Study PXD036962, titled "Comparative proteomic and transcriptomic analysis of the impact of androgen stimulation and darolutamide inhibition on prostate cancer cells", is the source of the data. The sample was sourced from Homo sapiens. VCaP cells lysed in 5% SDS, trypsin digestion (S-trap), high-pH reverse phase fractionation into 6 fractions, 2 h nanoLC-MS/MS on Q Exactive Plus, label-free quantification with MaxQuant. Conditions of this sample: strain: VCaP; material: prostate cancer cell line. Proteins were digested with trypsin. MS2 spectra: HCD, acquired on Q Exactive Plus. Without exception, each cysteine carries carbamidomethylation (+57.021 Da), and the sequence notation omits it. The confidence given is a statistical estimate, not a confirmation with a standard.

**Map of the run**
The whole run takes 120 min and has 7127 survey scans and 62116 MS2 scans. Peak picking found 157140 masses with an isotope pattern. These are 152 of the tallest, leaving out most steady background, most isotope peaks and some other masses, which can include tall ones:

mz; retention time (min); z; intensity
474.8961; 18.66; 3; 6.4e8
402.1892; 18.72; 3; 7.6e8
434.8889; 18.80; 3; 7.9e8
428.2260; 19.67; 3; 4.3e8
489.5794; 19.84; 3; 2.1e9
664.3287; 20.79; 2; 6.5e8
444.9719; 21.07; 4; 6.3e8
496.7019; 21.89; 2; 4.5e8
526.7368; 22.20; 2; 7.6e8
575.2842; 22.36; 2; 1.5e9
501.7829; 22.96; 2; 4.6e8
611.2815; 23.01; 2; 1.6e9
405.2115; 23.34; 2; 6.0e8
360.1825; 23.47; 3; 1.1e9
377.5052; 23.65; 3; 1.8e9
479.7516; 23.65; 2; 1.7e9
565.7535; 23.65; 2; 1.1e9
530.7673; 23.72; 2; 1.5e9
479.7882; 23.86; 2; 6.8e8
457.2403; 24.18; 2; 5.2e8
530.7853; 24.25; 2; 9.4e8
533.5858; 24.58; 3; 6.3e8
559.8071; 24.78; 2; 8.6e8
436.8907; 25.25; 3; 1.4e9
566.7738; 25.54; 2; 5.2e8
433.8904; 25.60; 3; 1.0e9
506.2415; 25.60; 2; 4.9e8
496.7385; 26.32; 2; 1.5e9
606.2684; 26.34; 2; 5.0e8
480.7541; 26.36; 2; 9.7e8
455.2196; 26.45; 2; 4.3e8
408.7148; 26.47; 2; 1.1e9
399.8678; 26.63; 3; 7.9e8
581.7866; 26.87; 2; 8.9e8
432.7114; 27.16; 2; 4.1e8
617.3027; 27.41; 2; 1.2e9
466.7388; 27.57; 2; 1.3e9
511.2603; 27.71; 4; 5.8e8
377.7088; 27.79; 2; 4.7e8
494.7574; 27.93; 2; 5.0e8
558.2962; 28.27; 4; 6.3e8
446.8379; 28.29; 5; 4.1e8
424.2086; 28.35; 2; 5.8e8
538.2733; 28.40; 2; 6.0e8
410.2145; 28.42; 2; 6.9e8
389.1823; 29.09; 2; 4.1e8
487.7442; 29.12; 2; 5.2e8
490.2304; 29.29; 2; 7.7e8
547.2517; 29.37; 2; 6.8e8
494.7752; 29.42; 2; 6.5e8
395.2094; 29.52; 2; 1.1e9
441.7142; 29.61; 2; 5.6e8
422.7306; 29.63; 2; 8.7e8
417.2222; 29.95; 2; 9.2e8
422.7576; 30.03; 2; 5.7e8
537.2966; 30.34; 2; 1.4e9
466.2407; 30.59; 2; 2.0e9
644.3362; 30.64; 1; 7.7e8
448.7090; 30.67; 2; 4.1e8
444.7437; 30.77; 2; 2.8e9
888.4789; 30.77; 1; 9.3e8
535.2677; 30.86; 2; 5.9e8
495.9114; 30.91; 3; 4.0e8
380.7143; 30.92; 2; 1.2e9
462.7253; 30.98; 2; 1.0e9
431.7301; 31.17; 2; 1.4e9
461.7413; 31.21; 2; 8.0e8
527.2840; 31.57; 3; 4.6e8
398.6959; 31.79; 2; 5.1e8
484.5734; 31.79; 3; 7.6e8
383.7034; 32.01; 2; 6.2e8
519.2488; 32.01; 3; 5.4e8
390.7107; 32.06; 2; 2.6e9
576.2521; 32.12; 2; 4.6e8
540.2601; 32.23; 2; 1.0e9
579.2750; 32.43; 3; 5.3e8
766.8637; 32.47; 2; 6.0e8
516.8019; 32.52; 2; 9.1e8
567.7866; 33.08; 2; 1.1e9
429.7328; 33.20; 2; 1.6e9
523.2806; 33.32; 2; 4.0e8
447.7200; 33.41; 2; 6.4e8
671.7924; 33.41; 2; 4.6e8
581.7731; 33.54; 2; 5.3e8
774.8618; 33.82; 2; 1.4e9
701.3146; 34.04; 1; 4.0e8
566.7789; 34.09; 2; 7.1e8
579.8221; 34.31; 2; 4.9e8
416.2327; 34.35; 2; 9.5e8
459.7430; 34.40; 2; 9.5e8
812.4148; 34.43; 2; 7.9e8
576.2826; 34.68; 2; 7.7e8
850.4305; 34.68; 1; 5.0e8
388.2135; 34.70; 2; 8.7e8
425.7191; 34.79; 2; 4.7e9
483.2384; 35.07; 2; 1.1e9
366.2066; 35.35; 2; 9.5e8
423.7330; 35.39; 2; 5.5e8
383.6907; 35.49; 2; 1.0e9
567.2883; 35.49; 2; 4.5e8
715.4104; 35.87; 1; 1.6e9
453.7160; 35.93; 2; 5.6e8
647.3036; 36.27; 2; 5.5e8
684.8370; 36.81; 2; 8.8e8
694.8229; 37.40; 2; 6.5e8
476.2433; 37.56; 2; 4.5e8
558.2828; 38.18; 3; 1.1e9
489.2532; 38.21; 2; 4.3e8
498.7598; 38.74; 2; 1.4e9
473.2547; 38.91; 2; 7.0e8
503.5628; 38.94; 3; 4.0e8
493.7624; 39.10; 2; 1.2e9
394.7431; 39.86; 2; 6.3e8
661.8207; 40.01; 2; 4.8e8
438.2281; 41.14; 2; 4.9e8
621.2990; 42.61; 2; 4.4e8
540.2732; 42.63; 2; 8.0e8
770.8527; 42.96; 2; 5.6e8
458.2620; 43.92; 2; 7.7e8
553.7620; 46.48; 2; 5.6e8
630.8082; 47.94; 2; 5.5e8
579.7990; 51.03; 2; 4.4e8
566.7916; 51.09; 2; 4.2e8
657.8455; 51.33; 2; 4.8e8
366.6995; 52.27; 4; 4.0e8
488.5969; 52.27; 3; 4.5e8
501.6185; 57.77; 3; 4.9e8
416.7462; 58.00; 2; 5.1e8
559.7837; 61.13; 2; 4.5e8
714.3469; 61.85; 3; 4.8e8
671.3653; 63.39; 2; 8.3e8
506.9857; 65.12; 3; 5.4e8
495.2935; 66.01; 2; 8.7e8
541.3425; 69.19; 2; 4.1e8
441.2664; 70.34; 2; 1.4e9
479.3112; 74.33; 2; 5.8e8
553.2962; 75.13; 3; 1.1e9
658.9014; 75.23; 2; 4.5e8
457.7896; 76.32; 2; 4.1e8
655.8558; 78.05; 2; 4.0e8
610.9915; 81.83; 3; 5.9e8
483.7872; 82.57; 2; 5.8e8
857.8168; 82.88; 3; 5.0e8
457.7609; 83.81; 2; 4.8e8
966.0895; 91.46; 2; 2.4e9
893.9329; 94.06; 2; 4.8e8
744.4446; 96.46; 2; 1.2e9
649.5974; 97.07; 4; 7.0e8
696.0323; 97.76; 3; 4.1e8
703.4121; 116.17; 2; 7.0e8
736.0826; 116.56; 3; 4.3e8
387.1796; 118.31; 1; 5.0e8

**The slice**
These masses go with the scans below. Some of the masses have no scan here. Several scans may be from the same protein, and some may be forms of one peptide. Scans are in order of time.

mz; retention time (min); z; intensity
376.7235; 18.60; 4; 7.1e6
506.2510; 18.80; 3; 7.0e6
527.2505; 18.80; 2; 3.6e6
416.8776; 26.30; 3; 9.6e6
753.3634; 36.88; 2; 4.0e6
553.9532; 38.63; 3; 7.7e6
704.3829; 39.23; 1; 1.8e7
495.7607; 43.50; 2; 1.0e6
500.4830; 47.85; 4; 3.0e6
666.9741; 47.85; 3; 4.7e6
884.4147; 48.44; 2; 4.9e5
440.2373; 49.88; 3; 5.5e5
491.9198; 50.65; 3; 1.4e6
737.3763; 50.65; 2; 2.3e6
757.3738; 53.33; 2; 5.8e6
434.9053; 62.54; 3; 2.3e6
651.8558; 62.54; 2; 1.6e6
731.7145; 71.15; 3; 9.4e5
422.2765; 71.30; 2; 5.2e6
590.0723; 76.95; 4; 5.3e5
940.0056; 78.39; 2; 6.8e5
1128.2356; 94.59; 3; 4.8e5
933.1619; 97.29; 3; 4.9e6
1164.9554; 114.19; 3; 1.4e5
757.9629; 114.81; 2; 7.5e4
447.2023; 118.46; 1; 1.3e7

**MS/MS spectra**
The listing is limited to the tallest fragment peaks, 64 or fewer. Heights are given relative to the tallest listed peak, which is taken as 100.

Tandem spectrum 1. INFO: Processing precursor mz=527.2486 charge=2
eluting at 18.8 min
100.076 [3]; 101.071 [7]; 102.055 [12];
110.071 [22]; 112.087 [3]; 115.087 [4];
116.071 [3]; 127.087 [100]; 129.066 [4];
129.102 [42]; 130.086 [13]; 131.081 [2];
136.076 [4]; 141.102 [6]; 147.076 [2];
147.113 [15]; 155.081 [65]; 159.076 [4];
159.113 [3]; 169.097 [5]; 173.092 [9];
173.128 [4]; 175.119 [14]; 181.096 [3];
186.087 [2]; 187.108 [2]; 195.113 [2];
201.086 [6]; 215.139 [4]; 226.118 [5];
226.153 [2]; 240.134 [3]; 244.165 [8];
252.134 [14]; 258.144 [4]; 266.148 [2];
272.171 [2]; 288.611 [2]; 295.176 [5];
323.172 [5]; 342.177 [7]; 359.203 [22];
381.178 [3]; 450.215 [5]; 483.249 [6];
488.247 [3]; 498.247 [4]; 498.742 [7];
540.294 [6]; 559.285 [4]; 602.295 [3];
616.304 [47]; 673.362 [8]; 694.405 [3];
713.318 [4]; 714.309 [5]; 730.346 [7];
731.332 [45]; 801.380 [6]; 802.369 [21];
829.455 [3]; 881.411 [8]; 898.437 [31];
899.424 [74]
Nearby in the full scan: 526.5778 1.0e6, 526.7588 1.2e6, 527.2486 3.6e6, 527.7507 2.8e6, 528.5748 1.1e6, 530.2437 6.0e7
Annotation: 175.119 (y1), 359.203 (y3), 488.247 (y4), 559.285 (y5), 616.304 (y6), 731.332 (y7), 802.369 (y8), 899.424 (y9), 450.215 (y9 2+), 498.742 (y10 2+), 155.081 (b2), 252.134 (b3), 323.172 (b4), 342.177 (y3-NH3), 713.318 (y7-H2O), 714.309 (y7-NH3), 881.411 (y9-H2O), 127.087 (a2), 295.176 (a4), 101.071 (internal GA-CO), 129.066 (internal GA), 141.102 (internal PA-CO), 169.097 (internal PA), 173.092 (internal AE-CO), 195.113 (internal PP), 201.086 (internal AE), 266.148 (internal PPA), 381.178 (internal PPAN(deam)), 102.055 (immonium E), 112.087 (immonium R-NH3)
Peptide: GPPAN(deam)GAEPSR, probability 99%
Protein: Serine/threonine-protein kinase A-Raf (ARAF, P10398)

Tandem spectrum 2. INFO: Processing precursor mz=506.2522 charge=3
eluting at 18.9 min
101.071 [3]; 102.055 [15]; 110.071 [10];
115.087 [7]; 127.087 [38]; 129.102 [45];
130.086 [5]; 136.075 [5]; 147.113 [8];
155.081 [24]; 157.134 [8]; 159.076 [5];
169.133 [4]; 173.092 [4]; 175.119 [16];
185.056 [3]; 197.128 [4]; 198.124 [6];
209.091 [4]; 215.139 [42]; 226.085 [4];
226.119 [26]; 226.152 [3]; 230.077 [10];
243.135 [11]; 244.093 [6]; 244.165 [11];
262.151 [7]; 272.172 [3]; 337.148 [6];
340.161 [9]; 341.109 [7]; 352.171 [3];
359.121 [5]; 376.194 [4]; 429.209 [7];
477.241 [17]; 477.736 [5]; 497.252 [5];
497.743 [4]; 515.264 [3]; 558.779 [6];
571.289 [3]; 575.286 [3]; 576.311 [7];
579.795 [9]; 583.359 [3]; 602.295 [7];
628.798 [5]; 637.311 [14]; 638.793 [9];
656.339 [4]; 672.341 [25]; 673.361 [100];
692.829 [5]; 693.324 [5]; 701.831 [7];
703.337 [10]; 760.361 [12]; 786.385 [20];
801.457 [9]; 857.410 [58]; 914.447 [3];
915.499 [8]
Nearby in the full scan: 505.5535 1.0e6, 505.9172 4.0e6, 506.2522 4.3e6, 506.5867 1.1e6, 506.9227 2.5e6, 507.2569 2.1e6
Annotation: none made
Peptide: no peptide assigned

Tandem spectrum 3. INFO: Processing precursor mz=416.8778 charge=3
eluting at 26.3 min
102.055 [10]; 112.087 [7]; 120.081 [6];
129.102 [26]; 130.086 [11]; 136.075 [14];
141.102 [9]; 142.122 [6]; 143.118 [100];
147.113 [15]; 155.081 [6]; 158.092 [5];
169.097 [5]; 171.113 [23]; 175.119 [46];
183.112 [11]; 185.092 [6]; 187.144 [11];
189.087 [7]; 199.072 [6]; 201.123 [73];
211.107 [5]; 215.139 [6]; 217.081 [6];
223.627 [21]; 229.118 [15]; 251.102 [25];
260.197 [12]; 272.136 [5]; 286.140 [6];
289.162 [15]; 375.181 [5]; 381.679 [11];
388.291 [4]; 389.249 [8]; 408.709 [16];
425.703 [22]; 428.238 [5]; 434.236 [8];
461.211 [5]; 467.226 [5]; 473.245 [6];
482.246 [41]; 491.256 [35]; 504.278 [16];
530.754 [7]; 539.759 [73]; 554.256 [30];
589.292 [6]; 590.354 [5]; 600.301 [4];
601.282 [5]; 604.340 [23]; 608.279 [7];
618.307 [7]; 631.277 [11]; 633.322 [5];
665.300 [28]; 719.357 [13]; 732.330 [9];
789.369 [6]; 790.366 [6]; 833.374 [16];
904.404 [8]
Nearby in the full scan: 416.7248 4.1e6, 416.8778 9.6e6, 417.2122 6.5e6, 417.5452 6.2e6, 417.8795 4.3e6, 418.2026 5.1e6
Annotation: 175.119 (y1), 223.627 (y3 2+), 375.181 (y6 2+), 425.703 (y7 2+), 482.246 (y8 2+), 539.759 (y9 2+), 589.292 (y10 2+), 171.113 (b2), 286.140 (b3), 158.092 (y1-NH3), 272.136 (y2-H2O), 428.238 (y3-H2O), 631.277 (y5-NH3), 732.330 (y6-NH3), 833.374 (y7-NH3), 473.245 (y8-H2O 2+), 530.754 (y9-H2O 2+), 143.118 (a2), 187.144 (internal IT-CO), 189.087 (internal TS), 201.123 (internal DI-CO), 215.139 (internal IT), 229.118 (internal DI), 112.087 (immonium R-NH3)
Peptide: AVDITTSDRDR, probability 99%
Protein: Indian hedgehog protein (IHH, Q14623) (or a close relative)

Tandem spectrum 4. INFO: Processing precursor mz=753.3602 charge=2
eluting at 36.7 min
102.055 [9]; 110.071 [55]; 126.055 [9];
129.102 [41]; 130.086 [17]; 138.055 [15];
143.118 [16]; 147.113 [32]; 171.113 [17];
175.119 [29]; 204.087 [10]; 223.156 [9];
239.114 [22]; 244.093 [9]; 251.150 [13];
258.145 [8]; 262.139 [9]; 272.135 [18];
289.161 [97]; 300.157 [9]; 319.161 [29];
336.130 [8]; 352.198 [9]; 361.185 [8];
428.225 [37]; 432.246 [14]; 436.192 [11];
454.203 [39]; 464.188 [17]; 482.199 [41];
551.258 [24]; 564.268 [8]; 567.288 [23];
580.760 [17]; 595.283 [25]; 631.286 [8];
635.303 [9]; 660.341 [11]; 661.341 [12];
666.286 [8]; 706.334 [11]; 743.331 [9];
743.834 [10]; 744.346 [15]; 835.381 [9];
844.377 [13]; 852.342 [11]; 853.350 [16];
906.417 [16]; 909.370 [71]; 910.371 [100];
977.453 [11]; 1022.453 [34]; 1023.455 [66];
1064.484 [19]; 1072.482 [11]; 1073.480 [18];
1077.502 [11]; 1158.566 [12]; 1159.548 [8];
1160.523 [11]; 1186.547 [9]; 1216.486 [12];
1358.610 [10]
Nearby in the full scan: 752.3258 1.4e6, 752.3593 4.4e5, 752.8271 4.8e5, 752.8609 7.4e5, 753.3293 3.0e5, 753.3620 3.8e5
Annotation: 147.113 (y1), 564.268 (y5), 635.303 (y6), 706.334 (y7), 835.381 (y8), 906.417 (y9), 977.453 (y10), 1064.484 (y11), 171.113 (b2), 300.157 (b3), 129.102 (y1-H2O), 130.086 (y1-NH3), 258.145 (y2-NH3), 143.118 (a2), 744.346 (parent-H2O 2+), 102.055 (immonium E)
Peptide: GLEAASAAEAADSSQK, probability 99%
Protein: Testis-specific Y-encoded-like protein 4 (TSPYL4, Q9UJ04)

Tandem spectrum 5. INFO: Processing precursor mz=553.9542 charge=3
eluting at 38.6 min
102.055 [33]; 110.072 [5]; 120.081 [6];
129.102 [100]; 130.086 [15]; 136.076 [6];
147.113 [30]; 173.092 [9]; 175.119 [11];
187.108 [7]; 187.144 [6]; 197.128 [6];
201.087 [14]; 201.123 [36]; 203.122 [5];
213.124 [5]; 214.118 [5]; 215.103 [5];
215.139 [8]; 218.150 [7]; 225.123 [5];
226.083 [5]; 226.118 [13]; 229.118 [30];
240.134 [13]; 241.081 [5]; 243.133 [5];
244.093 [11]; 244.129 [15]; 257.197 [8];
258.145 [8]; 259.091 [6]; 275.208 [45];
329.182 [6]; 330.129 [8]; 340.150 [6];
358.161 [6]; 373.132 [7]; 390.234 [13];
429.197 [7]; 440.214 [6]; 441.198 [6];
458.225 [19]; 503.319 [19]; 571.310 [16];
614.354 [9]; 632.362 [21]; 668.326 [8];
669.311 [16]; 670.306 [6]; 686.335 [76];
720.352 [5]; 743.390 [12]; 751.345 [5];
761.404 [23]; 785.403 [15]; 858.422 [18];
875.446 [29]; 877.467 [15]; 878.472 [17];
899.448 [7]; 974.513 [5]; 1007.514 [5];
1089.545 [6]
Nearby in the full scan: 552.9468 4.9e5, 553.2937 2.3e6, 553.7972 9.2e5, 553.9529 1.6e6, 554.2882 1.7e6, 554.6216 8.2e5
Annotation: 147.113 (y1), 275.208 (y2), 390.234 (y3), 503.319 (y4), 632.362 (y5), 761.404 (y6), 875.446 (y7), 974.513 (y8), 1089.545 (y9), 258.145 (b2), 329.182 (b3), 458.225 (b4), 571.310 (b5), 686.335 (b6), 785.403 (b7), 899.448 (b8), 129.102 (y1-H2O), 130.086 (y1-NH3), 257.197 (y2-H2O), 187.108 (y3-NH3 2+), 614.354 (y5-H2O), 743.390 (y6-H2O), 858.422 (y7-NH3), 240.134 (b2-H2O), 440.214 (b4-H2O), 441.198 (b4-NH3), 668.326 (b6-H2O), 669.311 (b6-NH3), 173.092 (internal EA-CO), 201.087 (internal EA), 201.123 (internal LD-CO), 214.118 (internal VN), 215.103 (internal DV), 215.139 (internal EL-CO), 225.123 (internal EL-H2O), 226.083 (internal NE-H2O), 229.118 (internal LD), 241.081 (internal EE-H2O), 243.133 (internal EL), 244.093 (internal NE), 244.129 (internal DK), 259.091 (internal EE), 330.129 (internal EAE), 340.150 (internal ELD-H2O), 358.161 (internal ELD), 429.197 (internal AELD), 102.055 (immonium E)
Peptide: KEAELDVNEELDKK, probability 99%
Protein: Platelet-activating factor acetylhydrolase IB subunit beta (PAFAH1B1, P43034)

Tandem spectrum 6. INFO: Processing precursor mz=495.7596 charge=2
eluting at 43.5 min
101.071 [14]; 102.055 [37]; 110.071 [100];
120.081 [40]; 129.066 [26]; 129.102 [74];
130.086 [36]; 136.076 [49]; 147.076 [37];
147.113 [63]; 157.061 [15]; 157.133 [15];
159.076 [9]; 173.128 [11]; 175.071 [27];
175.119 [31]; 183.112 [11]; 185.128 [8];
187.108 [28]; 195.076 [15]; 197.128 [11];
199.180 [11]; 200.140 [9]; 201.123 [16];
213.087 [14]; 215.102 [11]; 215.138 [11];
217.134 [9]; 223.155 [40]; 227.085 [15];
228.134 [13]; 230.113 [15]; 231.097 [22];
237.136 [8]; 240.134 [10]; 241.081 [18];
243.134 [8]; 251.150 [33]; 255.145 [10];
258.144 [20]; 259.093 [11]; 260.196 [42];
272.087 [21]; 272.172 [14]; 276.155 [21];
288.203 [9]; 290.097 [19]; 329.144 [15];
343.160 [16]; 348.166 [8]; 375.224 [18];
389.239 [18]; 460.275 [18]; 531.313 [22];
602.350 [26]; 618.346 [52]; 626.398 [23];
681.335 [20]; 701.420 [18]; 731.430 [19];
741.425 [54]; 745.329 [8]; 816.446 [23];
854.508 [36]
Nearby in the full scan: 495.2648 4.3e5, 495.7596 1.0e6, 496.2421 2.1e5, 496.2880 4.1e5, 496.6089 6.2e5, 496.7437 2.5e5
Annotation: 147.113 (y1), 260.196 (y2), 375.224 (y3), 602.350 (y5), 701.420 (y6), 816.446 (y7), 175.071 (b2), 290.097 (b3), 129.102 (y1-H2O), 130.086 (y1-NH3), 157.061 (b2-H2O), 272.087 (b3-H2O), 147.076 (a2), 329.144 (internal DVN), 343.160 (internal NID)
Peptide: SSDVNIDIK, probability 99%
Protein: Terminal uridylyltransferase 4 (TUT4, Q5TAX3)

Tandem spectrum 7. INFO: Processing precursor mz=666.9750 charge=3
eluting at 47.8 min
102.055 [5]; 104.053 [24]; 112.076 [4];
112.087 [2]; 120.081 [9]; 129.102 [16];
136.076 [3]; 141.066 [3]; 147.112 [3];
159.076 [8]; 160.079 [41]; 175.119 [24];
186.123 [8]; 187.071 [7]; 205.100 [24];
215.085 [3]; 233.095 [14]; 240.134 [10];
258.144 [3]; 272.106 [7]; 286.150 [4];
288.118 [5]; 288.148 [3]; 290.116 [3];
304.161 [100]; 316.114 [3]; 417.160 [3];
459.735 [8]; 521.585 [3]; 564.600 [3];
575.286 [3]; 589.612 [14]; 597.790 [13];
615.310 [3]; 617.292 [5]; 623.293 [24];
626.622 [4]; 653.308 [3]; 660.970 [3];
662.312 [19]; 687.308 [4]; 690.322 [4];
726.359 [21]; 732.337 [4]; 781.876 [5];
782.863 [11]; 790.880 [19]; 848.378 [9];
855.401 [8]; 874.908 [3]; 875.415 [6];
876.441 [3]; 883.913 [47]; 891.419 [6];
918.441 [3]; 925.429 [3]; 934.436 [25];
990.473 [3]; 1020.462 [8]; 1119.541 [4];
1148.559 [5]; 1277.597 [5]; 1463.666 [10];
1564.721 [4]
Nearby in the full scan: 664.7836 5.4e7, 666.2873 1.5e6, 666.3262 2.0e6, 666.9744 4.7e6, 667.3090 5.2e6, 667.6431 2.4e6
Annotation: 175.119 (y1), 304.161 (y2), 575.286 (y4), 288.148 (y4 2+), 459.735 (y7 2+), 597.790 (y9 2+), 662.312 (y10 2+), 726.359 (y11 2+), 855.401 (y13 2+), 883.913 (y14 2+), 589.612 (y14 3+), 934.436 (y15 2+), 623.293 (y15 3+), 233.095 (b2), 290.116 (b3), 848.378 (b14 2+), 286.150 (y2-H2O), 687.308 (y5-NH3), 653.308 (y10-H2O 2+), 874.908 (y14-H2O 2+), 925.429 (y15-H2O 2+), 215.085 (b2-H2O), 272.106 (b3-H2O), 205.100 (a2), 660.970 (parent-H2O 3+), 141.066 (internal TG-H2O), 159.076 (internal TG), 187.071 (internal GE), 240.134 (internal EK-H2O), 258.144 (internal EK), 288.118 (internal TGE), 316.114 (internal GEE), 417.160 (internal TGEE), 102.055 (immonium E), 104.053 (immonium M), 112.087 (immonium R-NH3), 120.081 (immonium F), 875.415 (y14-H2O 2+ iso1)
Peptide: MTGEEKEFETIERDER, probability 99%
Protein: Cleavage and polyadenylation specificity factor subunit 1 (CPSF1, Q10570)

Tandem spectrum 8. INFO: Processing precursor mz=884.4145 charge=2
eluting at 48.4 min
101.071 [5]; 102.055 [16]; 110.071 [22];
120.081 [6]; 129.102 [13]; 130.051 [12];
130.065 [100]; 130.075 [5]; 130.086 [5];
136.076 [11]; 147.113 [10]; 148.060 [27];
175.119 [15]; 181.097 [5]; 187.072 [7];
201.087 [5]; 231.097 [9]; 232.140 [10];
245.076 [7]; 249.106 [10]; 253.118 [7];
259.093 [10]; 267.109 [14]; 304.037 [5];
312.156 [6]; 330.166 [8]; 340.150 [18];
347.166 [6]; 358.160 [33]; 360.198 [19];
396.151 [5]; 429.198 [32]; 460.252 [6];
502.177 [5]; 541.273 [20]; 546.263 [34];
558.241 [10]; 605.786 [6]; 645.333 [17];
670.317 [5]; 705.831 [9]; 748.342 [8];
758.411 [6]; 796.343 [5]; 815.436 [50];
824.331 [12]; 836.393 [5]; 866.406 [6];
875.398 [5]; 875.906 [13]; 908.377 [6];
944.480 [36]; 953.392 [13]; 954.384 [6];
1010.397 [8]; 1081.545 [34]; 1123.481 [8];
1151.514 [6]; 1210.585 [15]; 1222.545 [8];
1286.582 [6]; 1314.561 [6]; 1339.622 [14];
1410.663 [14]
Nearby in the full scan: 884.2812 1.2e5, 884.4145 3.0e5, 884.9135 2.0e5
Annotation: 175.119 (y1), 360.198 (y3), 546.263 (y5), 645.333 (y6), 758.411 (y7), 815.436 (y8), 944.480 (y9), 1081.545 (y10), 541.273 (y10 2+), 1210.585 (y11), 605.786 (y11 2+), 1339.622 (y12), 670.317 (y12 2+), 1410.663 (y13), 705.831 (y13 2+), 245.076 (b2), 358.160 (b3), 429.198 (b4), 558.241 (b5), 824.331 (b7), 953.392 (b8), 1010.397 (b9), 1123.481 (b10), 1222.545 (b11), 340.150 (b3-H2O), 130.051 (a1), 330.166 (a3), 796.343 (a7), 875.398 (parent-H2O 2+), 875.906 (parent-NH3 2+), 187.072 (internal EG), 201.087 (internal AE), 231.097 (internal EE-CO), 259.093 (internal EE), 267.109 (internal EH), 396.151 (internal EEH), 101.071 (immonium Q), 102.055 (immonium E), 110.071 (immonium H)
Peptide: (fo)-ESLAEEHEGLVGEGQR, probability 85%; or something unlisted, probability 15%
Protein: Cleavage and polyadenylation specificity factor subunit 1 (CPSF1, Q10570)

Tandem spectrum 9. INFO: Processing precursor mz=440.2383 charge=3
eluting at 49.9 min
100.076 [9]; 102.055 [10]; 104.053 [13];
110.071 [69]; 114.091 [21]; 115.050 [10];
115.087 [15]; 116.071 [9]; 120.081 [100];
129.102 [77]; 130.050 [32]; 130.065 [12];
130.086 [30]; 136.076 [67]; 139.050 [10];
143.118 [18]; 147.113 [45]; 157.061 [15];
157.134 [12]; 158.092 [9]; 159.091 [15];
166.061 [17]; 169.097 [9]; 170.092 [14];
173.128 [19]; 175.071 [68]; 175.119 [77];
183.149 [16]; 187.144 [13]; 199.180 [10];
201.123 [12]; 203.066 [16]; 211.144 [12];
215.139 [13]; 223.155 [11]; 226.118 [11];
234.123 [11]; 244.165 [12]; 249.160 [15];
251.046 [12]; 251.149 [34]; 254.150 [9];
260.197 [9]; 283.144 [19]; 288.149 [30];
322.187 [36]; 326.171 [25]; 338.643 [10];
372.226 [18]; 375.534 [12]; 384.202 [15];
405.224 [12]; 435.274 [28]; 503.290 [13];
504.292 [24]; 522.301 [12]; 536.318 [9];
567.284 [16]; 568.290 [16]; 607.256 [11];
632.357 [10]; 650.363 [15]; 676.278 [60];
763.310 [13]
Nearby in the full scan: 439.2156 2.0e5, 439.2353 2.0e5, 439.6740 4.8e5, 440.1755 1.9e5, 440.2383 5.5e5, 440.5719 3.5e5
Annotation: 175.119 (y1), 435.274 (y3), 536.318 (y4), 650.363 (y5), 251.149 (b2), 322.187 (b3), 522.301 (b5), 158.092 (y1-NH3), 405.224 (b4-H2O), 504.292 (b5-H2O), 326.171 (b6-H2O 2+), 223.155 (a2), 104.053 (immonium M), 110.071 (immonium H), 120.081 (immonium F)
Peptide: LHATVM(ox)NTLFR, probability 99%
Protein: Isoform 2 of Activating signal cointegrator 1 complex subunit 1 (ASCC1, Q8N9N2-2) (or a close relative)

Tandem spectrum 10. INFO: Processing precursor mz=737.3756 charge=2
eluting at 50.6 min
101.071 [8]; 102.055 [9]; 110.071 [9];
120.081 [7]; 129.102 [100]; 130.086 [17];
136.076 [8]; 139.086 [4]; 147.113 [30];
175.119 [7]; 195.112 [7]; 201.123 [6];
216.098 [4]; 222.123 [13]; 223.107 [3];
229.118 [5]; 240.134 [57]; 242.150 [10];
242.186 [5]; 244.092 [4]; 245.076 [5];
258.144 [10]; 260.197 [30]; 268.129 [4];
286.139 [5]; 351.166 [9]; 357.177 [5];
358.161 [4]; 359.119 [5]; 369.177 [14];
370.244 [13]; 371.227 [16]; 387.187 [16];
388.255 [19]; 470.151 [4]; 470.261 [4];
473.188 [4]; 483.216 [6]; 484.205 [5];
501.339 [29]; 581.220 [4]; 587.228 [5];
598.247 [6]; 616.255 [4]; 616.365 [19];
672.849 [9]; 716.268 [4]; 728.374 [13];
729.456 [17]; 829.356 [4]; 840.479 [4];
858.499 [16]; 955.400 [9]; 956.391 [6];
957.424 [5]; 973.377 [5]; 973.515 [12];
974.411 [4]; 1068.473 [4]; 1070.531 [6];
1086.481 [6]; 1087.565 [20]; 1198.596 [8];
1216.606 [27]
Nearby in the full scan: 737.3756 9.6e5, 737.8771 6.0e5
Annotation: 147.113 (y1), 260.197 (y2), 388.255 (y3), 501.339 (y4), 616.365 (y5), 729.456 (y6), 858.499 (y7), 973.515 (y8), 1087.565 (y9), 1216.606 (y10), 672.849 (y11 2+), 258.144 (b2), 387.187 (b3), 616.255 (b5), 1086.481 (b9), 129.102 (y1-H2O), 130.086 (y1-NH3), 242.186 (y2-H2O), 370.244 (y3-H2O), 371.227 (y3-NH3), 840.479 (y7-H2O), 1070.531 (y9-NH3), 1198.596 (y10-H2O), 240.134 (b2-H2O), 369.177 (b3-H2O), 483.216 (b4-H2O), 484.205 (b4-NH3), 598.247 (b5-H2O), 955.400 (b8-H2O), 956.391 (b8-NH3), 1068.473 (b9-H2O), 102.055 (a1), 728.374 (parent-H2O 2+), 201.123 (internal LD-CO), 216.098 (internal EN-CO), 229.118 (internal LD), 242.150 (internal IQ), 244.092 (internal EN), 245.076 (internal DE), 357.177 (internal DIQ), 358.161 (internal DEL), 359.119 (internal END), 470.261 (internal LDIQ), 473.188 (internal DELD), 101.071 (immonium Q)
Peptide: EKENDELDIQLK, probability 99%
Protein: Protein diaphanous homolog 2 (DIAPH2, O60879)

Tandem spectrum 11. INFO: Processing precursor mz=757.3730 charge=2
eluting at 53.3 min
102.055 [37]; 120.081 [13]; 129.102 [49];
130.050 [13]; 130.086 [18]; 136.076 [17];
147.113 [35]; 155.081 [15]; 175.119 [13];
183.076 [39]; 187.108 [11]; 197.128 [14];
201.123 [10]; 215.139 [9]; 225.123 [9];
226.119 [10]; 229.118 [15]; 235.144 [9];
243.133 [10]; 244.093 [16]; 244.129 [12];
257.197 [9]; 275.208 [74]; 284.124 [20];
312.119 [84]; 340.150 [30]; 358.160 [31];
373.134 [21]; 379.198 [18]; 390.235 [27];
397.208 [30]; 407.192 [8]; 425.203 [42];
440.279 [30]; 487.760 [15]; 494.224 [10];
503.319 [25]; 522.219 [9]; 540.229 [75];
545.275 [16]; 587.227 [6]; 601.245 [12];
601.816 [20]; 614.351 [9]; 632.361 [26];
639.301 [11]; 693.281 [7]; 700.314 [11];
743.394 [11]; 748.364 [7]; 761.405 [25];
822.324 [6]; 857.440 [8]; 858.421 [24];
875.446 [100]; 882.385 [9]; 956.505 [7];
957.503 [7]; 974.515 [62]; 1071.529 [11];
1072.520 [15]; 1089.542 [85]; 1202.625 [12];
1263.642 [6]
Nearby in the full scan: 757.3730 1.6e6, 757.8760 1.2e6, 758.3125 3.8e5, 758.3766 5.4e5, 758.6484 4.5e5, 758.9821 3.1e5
Annotation: 147.113 (y1), 275.208 (y2), 390.235 (y3), 503.319 (y4), 632.361 (y5), 761.405 (y6), 875.446 (y7), 974.515 (y8), 487.760 (y8 2+), 1089.542 (y9), 545.275 (y9 2+), 1202.625 (y10), 601.816 (y10 2+), 183.076 (b2), 312.119 (b3), 425.203 (b4), 540.229 (b5), 639.301 (b6), 882.385 (b8), 129.102 (y1-H2O), 130.086 (y1-NH3), 257.197 (y2-H2O), 614.351 (y5-H2O), 743.394 (y6-H2O), 857.440 (y7-H2O), 858.421 (y7-NH3), 956.505 (y8-H2O), 1071.529 (y9-H2O), 1072.520 (y9-NH3), 407.192 (b4-H2O), 522.219 (b5-H2O), 155.081 (a2), 284.124 (a3), 397.208 (a4), 748.364 (parent-H2O 2+), 201.123 (internal LD-CO), 215.139 (internal EL-CO), 225.123 (internal EL-H2O), 229.118 (internal LD), 243.133 (internal EL), 244.093 (internal NE), 244.129 (internal DK), 340.150 (internal ELD-H2O), 358.160 (internal ELD), 373.134 (internal NEE), 102.055 (immonium E), 957.503 (y8-H2O iso1)
Peptide: E(-h2o)AELDVNEELDKK, probability 50%; or EAE(-h2o)LDVNEELDKK, probability 40%
Localization is not certain.
Protein: Platelet-activating factor acetylhydrolase IB subunit beta (PAFAH1B1, P43034)

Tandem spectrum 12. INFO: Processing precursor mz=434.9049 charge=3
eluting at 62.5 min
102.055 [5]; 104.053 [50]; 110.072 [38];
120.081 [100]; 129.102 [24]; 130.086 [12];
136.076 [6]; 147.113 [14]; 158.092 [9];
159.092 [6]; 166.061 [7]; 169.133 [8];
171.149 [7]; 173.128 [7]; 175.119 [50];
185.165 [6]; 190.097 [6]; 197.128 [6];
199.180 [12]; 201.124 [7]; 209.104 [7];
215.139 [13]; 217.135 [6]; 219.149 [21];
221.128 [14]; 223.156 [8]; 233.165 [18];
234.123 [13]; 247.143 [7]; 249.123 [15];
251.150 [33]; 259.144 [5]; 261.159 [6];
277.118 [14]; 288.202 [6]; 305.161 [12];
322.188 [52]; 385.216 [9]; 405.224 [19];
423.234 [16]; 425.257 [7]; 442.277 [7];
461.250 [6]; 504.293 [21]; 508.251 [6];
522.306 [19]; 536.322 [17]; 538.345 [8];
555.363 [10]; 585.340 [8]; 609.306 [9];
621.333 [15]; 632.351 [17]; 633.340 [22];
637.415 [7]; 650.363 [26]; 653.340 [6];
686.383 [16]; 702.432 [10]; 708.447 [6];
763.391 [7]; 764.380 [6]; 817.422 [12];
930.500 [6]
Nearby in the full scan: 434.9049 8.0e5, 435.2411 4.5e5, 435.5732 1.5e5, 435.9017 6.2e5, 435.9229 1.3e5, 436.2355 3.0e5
Against scan 9, the neutral mass is about 16.00 Da lighter. Shared peaks include that scan's b2, b3, b5, y1, y4 and y5.
Annotation: 175.119 (y1), 536.322 (y4), 650.363 (y5), 251.150 (b2), 322.188 (b3), 423.234 (b4), 522.306 (b5), 653.340 (b6), 158.092 (y1-NH3), 305.161 (y2-NH3), 632.351 (y5-H2O), 633.340 (y5-NH3), 763.391 (y6-H2O), 764.380 (y6-NH3), 405.224 (b4-H2O), 504.293 (b5-H2O), 223.156 (a2), 173.128 (internal TV-CO), 197.128 (internal TL-H2O), 201.124 (internal TV), 209.104 (internal HA), 215.139 (internal TL), 233.165 (internal LF-CO), 261.159 (internal LF), 104.053 (immonium M), 110.072 (immonium H), 120.081 (immonium F)
Peptide: LHATVMNTLFR, probability 99%
Protein: Isoform 2 of Activating signal cointegrator 1 complex subunit 1 (ASCC1, Q8N9N2-2) (or a close relative)

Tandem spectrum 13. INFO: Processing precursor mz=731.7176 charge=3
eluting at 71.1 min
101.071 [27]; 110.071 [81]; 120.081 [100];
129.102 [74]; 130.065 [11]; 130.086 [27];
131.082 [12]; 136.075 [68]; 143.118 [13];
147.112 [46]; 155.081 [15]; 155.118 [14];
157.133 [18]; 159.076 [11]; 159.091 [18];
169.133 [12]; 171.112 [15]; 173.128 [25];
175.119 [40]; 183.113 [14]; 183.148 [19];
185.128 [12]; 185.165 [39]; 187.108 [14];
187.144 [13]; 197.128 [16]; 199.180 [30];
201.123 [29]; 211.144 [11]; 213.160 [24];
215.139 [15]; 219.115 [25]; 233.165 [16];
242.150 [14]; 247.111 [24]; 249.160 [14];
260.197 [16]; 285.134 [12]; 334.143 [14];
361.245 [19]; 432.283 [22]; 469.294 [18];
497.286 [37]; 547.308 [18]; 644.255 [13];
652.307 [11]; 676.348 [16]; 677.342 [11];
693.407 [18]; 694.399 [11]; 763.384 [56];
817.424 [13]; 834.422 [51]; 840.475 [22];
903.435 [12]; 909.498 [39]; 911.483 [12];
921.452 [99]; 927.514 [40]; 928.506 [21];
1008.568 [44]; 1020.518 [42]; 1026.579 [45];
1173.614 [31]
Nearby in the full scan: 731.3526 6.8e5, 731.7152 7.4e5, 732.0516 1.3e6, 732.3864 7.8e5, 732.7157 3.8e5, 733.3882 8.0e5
Annotation: 147.112 (y1), 260.197 (y2), 361.245 (y3), 432.283 (y4), 547.308 (y5), 676.348 (y6), 763.384 (y7), 834.422 (y8), 921.452 (y9), 1020.518 (y10), 213.160 (b2), 497.286 (b4), 693.407 (b6), 840.475 (b7), 927.514 (b8), 1026.579 (b9), 1173.614 (b10), 129.102 (y1-H2O), 130.086 (y1-NH3), 903.435 (y9-H2O), 909.498 (b8-H2O), 1008.568 (b9-H2O), 185.165 (a2), 469.294 (a4), 131.082 (internal SA-CO), 159.076 (internal SA), 169.133 (internal PV-CO), 187.108 (internal SV), 187.144 (internal TI-CO), 197.128 (internal PV), 215.139 (internal TI), 219.115 (internal VM(ox)-CO), 247.111 (internal VM(ox)), 285.134 (internal FH), 334.143 (internal SVM(ox)), 110.071 (immonium H), 120.081 (immonium F)
Peptide: VIFHPVFSVM(ox)VSASEDATIK, probability 99%
Protein: Platelet-activating factor acetylhydrolase IB subunit beta (PAFAH1B1, P43034)

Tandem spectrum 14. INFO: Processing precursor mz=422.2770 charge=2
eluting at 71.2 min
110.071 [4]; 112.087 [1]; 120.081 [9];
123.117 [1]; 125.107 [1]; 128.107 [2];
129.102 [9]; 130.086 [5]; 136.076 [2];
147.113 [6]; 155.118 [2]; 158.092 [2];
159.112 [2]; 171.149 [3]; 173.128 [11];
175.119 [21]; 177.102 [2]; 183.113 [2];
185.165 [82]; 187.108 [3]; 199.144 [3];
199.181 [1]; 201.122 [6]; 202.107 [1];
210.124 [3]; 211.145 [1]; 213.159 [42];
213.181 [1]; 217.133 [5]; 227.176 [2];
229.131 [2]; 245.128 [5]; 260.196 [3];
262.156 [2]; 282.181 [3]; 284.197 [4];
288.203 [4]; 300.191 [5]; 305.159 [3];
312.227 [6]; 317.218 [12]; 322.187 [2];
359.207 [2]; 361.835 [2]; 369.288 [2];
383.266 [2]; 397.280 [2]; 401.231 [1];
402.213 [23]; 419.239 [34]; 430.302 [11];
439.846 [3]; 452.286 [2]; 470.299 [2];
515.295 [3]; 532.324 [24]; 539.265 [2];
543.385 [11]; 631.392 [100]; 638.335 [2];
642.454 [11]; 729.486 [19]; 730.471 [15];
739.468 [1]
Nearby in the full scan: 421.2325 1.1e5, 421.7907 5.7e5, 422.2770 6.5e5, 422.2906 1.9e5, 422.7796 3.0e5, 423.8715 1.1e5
Annotation: 175.119 (y1), 322.187 (y2), 419.239 (y3), 532.324 (y4), 631.392 (y5), 213.159 (b2), 312.227 (b3), 158.092 (y1-NH3), 305.159 (y2-NH3), 401.231 (y3-H2O), 402.213 (y3-NH3), 515.295 (y4-NH3), 185.165 (a2), 171.149 (internal VV-CO), 199.144 (internal VV), 211.145 (internal LP), 217.133 (internal PF-CO), 245.128 (internal PF), 112.087 (immonium R-NH3), 120.081 (immonium F)
Peptide: LVVLPFR, probability 99%
Protein: Cleavage and polyadenylation specificity factor subunit 1 (CPSF1, Q10570)
Further peaks fit a co-eluting peptide: LSVLLGLK, charge 2, m/z 421.79; its peaks: 147.113 (y1), 201.122 (b2), 260.196 (y2), 300.191 (b3), 317.218 (y3), 430.302 (y4), 543.385 (y5), 642.454 (y6), 729.486 (y7)

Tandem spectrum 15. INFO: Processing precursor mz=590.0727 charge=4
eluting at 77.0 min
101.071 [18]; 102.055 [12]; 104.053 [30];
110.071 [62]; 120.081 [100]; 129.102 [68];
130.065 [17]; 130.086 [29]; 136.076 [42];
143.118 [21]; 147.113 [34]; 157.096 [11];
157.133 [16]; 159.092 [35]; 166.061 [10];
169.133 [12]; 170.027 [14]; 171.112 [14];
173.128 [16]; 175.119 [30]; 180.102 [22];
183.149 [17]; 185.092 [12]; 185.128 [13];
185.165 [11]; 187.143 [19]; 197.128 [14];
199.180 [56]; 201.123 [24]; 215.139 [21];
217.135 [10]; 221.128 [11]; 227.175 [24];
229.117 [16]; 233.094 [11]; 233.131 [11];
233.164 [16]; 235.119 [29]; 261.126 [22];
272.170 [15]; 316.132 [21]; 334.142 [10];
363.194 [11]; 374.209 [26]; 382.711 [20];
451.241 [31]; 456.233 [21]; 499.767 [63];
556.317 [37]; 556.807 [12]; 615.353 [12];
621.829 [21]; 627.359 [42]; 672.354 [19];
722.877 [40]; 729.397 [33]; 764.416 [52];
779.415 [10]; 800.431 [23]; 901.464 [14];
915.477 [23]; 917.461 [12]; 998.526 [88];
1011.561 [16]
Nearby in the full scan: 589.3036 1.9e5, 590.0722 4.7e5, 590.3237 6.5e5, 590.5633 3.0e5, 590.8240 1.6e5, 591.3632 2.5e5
Annotation: 175.119 (y1), 272.170 (y2), 556.317 (y5), 627.359 (y6), 764.416 (y7), 382.711 (y7 2+), 901.464 (y8), 451.241 (y8 2+), 998.526 (y9), 499.767 (y9 2+), 621.829 (y11 2+), 672.354 (y12 2+), 722.877 (y13 2+), 779.415 (y14 2+), 227.175 (b2), 374.209 (b3), 615.353 (b5), 729.397 (b6), 800.431 (b7), 199.180 (a2), 143.118 (internal GL-CO), 157.133 (internal AL-CO), 171.112 (internal GL), 185.128 (internal AL), 187.143 (internal LT-CO), 197.128 (internal LT-H2O), 215.139 (internal LT), 233.094 (internal TM), 233.131 (internal LM(ox)-CO), 235.119 (internal PH), 261.126 (internal LM(ox)), 316.132 (internal TTM-H2O), 334.142 (internal TTM), 101.071 (immonium Q), 104.053 (immonium M), 110.071 (immonium H)
Peptide: LLM(ox)LQNALTTMLPHHAGLNPR, probability 99%
Protein: Cleavage and polyadenylation specificity factor subunit 1 (CPSF1, Q10570)

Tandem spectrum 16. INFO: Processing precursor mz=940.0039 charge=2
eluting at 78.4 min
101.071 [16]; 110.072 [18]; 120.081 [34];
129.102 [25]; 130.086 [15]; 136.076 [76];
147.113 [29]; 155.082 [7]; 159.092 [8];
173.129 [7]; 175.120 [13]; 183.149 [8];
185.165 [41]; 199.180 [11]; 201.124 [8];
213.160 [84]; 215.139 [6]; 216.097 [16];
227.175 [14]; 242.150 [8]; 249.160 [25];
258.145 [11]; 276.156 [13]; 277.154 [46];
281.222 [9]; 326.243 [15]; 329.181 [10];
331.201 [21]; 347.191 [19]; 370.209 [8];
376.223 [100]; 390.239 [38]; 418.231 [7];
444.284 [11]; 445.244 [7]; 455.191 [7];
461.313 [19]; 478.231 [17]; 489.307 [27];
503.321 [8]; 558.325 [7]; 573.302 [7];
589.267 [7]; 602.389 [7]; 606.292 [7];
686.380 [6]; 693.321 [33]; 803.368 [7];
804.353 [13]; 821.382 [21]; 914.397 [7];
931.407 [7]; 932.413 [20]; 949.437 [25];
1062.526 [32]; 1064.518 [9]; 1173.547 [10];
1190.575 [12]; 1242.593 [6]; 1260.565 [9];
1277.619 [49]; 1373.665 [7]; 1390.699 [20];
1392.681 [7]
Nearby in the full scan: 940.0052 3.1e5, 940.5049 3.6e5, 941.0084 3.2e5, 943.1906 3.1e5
Annotation: 147.113 (y1), 276.156 (y2), 347.191 (y3), 478.231 (y4), 606.292 (y5), 693.321 (y6), 821.382 (y7), 949.437 (y8), 1062.526 (y9), 1190.575 (y10), 1277.619 (y11), 1390.699 (y12), 213.160 (b2), 376.223 (b3), 489.307 (b4), 602.389 (b5), 129.102 (y1-H2O), 130.086 (y1-NH3), 258.145 (y2-H2O), 329.181 (y3-H2O), 589.267 (y5-NH3), 803.368 (y7-H2O), 804.353 (y7-NH3), 932.413 (y8-NH3), 1173.547 (y10-NH3), 1373.665 (y12-NH3), 185.165 (a2), 461.313 (a4), 173.129 (internal LS-CO), 199.180 (internal LL-CO), 201.124 (internal LS), 216.097 (internal SQ), 227.175 (internal LL), 242.150 (internal QL), 249.160 (internal LY-CO), 277.154 (internal LY), 370.209 (internal QLQ), 390.239 (internal LYL), 503.321 (internal LYLL), 101.071 (immonium Q), 136.076 (immonium Y)
Peptide: VLYLLSQLQQSQMAEK, probability 99%
Protein: Chromosome-associated kinesin KIF4A (KIF4A, O95239)

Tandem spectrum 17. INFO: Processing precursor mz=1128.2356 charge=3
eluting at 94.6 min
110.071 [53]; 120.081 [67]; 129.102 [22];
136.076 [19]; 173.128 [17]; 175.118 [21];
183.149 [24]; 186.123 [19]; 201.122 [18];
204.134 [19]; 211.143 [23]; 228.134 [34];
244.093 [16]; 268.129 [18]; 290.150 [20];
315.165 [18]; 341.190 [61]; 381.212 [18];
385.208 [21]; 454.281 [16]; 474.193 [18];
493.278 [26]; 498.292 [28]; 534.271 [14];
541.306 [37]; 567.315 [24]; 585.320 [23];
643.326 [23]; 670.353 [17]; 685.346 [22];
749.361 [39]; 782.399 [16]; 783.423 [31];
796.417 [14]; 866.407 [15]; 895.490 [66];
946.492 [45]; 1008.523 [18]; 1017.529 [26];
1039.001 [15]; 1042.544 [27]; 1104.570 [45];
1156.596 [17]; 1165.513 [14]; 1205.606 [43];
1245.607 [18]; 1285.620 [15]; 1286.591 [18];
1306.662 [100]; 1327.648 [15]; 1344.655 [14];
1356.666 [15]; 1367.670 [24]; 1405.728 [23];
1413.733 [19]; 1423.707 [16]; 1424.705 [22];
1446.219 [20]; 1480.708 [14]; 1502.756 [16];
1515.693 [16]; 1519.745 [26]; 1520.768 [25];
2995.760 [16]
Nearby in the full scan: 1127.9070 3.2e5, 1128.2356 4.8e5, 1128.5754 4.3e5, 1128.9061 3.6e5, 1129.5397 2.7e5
Annotation: 204.134 (y2), 341.190 (y3), 454.281 (y4), 541.306 (y5), 670.353 (y6), 783.423 (y7), 946.492 (y8), 1017.529 (y9), 1104.570 (y10), 1205.606 (y11), 1306.662 (y12), 1405.728 (y13), 1519.745 (y14), 211.143 (b2), 498.292 (b5), 585.320 (b6), 796.417 (b8), 895.490 (b9), 1042.544 (b10), 1156.596 (b11), 1285.620 (b12), 129.102 (y1-H2O), 186.123 (y2-H2O), 1502.756 (y14-NH3), 381.212 (b4-H2O), 567.315 (b6-H2O), 183.149 (a2), 173.128 (internal TV-CO), 201.122 (internal TV), 228.134 (internal LN), 244.093 (internal NE), 315.165 (internal SLN), 385.208 (internal PSTV), 110.071 (immonium H), 120.081 (immonium F), 136.076 (immonium Y)
Peptide: LPSTVSPNVFNETEFSLNVTTSAYLESLHGK at M+1, probability 90%; or LPSTVSPNVFNETEFSLN(deam)VTTSAYLESLHGK, probability 5%
Either deamidation, or the instrument picked a heavier isotope.
Protein: Reticulon-3 (RTN3, O95197)

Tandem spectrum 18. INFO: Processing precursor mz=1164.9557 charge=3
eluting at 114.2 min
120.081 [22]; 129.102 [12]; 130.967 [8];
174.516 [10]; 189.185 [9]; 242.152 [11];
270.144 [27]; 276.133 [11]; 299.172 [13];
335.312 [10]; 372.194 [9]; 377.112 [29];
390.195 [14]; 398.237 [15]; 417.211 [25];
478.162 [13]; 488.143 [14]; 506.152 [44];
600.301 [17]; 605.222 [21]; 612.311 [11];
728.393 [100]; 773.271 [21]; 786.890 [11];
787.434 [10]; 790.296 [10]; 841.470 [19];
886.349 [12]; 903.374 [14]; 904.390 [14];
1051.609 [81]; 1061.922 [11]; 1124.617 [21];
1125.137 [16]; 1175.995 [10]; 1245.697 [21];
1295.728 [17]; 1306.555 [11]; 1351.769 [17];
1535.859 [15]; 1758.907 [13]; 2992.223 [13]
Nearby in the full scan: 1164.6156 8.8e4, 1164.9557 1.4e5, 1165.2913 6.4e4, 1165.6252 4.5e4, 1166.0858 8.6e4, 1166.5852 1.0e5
Annotation: 390.195 (y3), 728.393 (y7), 841.470 (y8), 1051.609 (y10), 1535.859 (y14), 1124.617 (y20 2+), 1245.697 (y22 2+), 1351.769 (y24 2+), 377.112 (b3), 506.152 (b4), 605.222 (b5), 790.296 (b7), 903.374 (b8), 129.102 (y1-H2O), 372.194 (y3-H2O), 488.143 (b4-H2O), 773.271 (b7-NH3), 886.349 (b8-NH3), 299.172 (internal NAL), 398.237 (internal VNAL)
Peptide: CTDEVNALVLQ(deam)TQQEIIENLKPLLPAGIQDK at M+1, probability 50%; or CTDEVNALVLQTQQEIIENLKPLLPAGIQDK at M+2, probability 30%; or CTDEVNALVLQTQQ(deam)EIIENLKPLLPAGIQDK at M+1, probability 5%; or CTDEVNALVLQTQ(deam)QEIIENLKPLLPAGIQDK at M+1, probability 5%
Either deamidation, or the instrument picked a heavier isotope.
Protein: Mitofusin-1 (MFN1, Q8IWA4)

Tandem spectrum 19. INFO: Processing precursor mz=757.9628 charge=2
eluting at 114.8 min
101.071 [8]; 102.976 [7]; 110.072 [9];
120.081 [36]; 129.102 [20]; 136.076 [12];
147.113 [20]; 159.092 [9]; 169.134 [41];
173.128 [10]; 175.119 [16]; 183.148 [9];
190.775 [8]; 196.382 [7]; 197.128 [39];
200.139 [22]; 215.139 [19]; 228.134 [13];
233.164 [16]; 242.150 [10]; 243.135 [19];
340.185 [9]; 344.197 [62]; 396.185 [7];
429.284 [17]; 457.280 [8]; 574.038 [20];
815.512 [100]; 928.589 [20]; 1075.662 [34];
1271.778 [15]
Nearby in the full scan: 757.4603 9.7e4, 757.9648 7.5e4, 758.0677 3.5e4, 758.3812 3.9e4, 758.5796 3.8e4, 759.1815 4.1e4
Annotation: 175.119 (y1), 815.512 (y7), 928.589 (y8), 1075.662 (y9), 1271.778 (y11), 243.135 (b2), 340.185 (b3), 215.139 (a2), 169.134 (internal PV-CO), 197.128 (internal PV), 344.197 (internal PVF), 457.280 (internal PVFI), 120.081 (immonium F)
Peptide: IEPVFIPLVLAFR at M+1, probability 99%
Protein: Terminal uridylyltransferase 4 (TUT4, Q5TAX3)

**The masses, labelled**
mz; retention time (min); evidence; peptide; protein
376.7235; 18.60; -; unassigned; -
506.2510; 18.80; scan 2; unassigned; -
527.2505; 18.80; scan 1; GPPAN(deam)GAEPSR; ARAF
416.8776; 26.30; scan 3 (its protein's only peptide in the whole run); AVDITTSDRDR; IHH (or a close relative) (rests on one peptide)
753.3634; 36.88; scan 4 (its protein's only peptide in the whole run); GLEAASAAEAADSSQK; TSPYL4 (rests on one peptide)
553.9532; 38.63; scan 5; KEAELDVNEELDKK; PAFAH1B1
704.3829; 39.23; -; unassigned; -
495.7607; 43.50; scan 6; SSDVNIDIK; TUT4
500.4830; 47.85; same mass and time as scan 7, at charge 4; MTGEEKEFETIERDER; CPSF1
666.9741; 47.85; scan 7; MTGEEKEFETIERDER; CPSF1
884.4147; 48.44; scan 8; (fo)-ESLAEEHEGLVGEGQR; CPSF1
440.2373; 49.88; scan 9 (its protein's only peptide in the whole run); LHATVM(ox)NTLFR; ASCC1 (or a close relative) (rests on one peptide)
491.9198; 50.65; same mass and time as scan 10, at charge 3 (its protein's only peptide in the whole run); EKENDELDIQLK; DIAPH2 (rests on one peptide)
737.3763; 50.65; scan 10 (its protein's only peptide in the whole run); EKENDELDIQLK; DIAPH2 (rests on one peptide)
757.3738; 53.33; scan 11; E(-h2o)AELDVNEELDKK (site uncertain); PAFAH1B1
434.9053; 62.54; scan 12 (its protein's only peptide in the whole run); LHATVMNTLFR; ASCC1 (or a close relative) (rests on one peptide)
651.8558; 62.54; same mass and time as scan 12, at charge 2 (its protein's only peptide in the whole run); LHATVMNTLFR; ASCC1 (or a close relative) (rests on one peptide)
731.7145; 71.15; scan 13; VIFHPVFSVM(ox)VSASEDATIK; PAFAH1B1
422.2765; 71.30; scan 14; LVVLPFR; CPSF1
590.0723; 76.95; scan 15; LLM(ox)LQNALTTMLPHHAGLNPR; CPSF1
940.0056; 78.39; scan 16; VLYLLSQLQQSQMAEK; KIF4A
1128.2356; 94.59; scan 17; LPSTVSPNVFNETEFSLNVTTSAYLESLHGK at M+1; RTN3
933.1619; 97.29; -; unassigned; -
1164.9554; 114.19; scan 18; CTDEVNALVLQ(deam)TQQEIIENLKPLLPAGIQDK at M+1 (uncertain); MFN1
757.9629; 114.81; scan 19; IEPVFIPLVLAFR at M+1; TUT4
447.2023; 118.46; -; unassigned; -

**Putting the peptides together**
- Scans 5, 11 and 13: 3 peptides of Platelet-activating factor acetylhydrolase IB subunit beta (PAFAH1B1, P43034). These scans cover residues 33-46 and 114-133 of its 410 residues.
- Scans 6 and 19: 2 peptides of Terminal uridylyltransferase 4 (TUT4, Q5TAX3). These scans cover residues 410-418 and 489-501 of its 1644 residues.
- Scans 7, 8, 14 and 15: 4 peptides of Cleavage and polyadenylation specificity factor subunit 1 (CPSF1, Q10570). These scans cover residues 159-165, 167-182, 1050-1065 and 1359-1379 of its 1443 residues.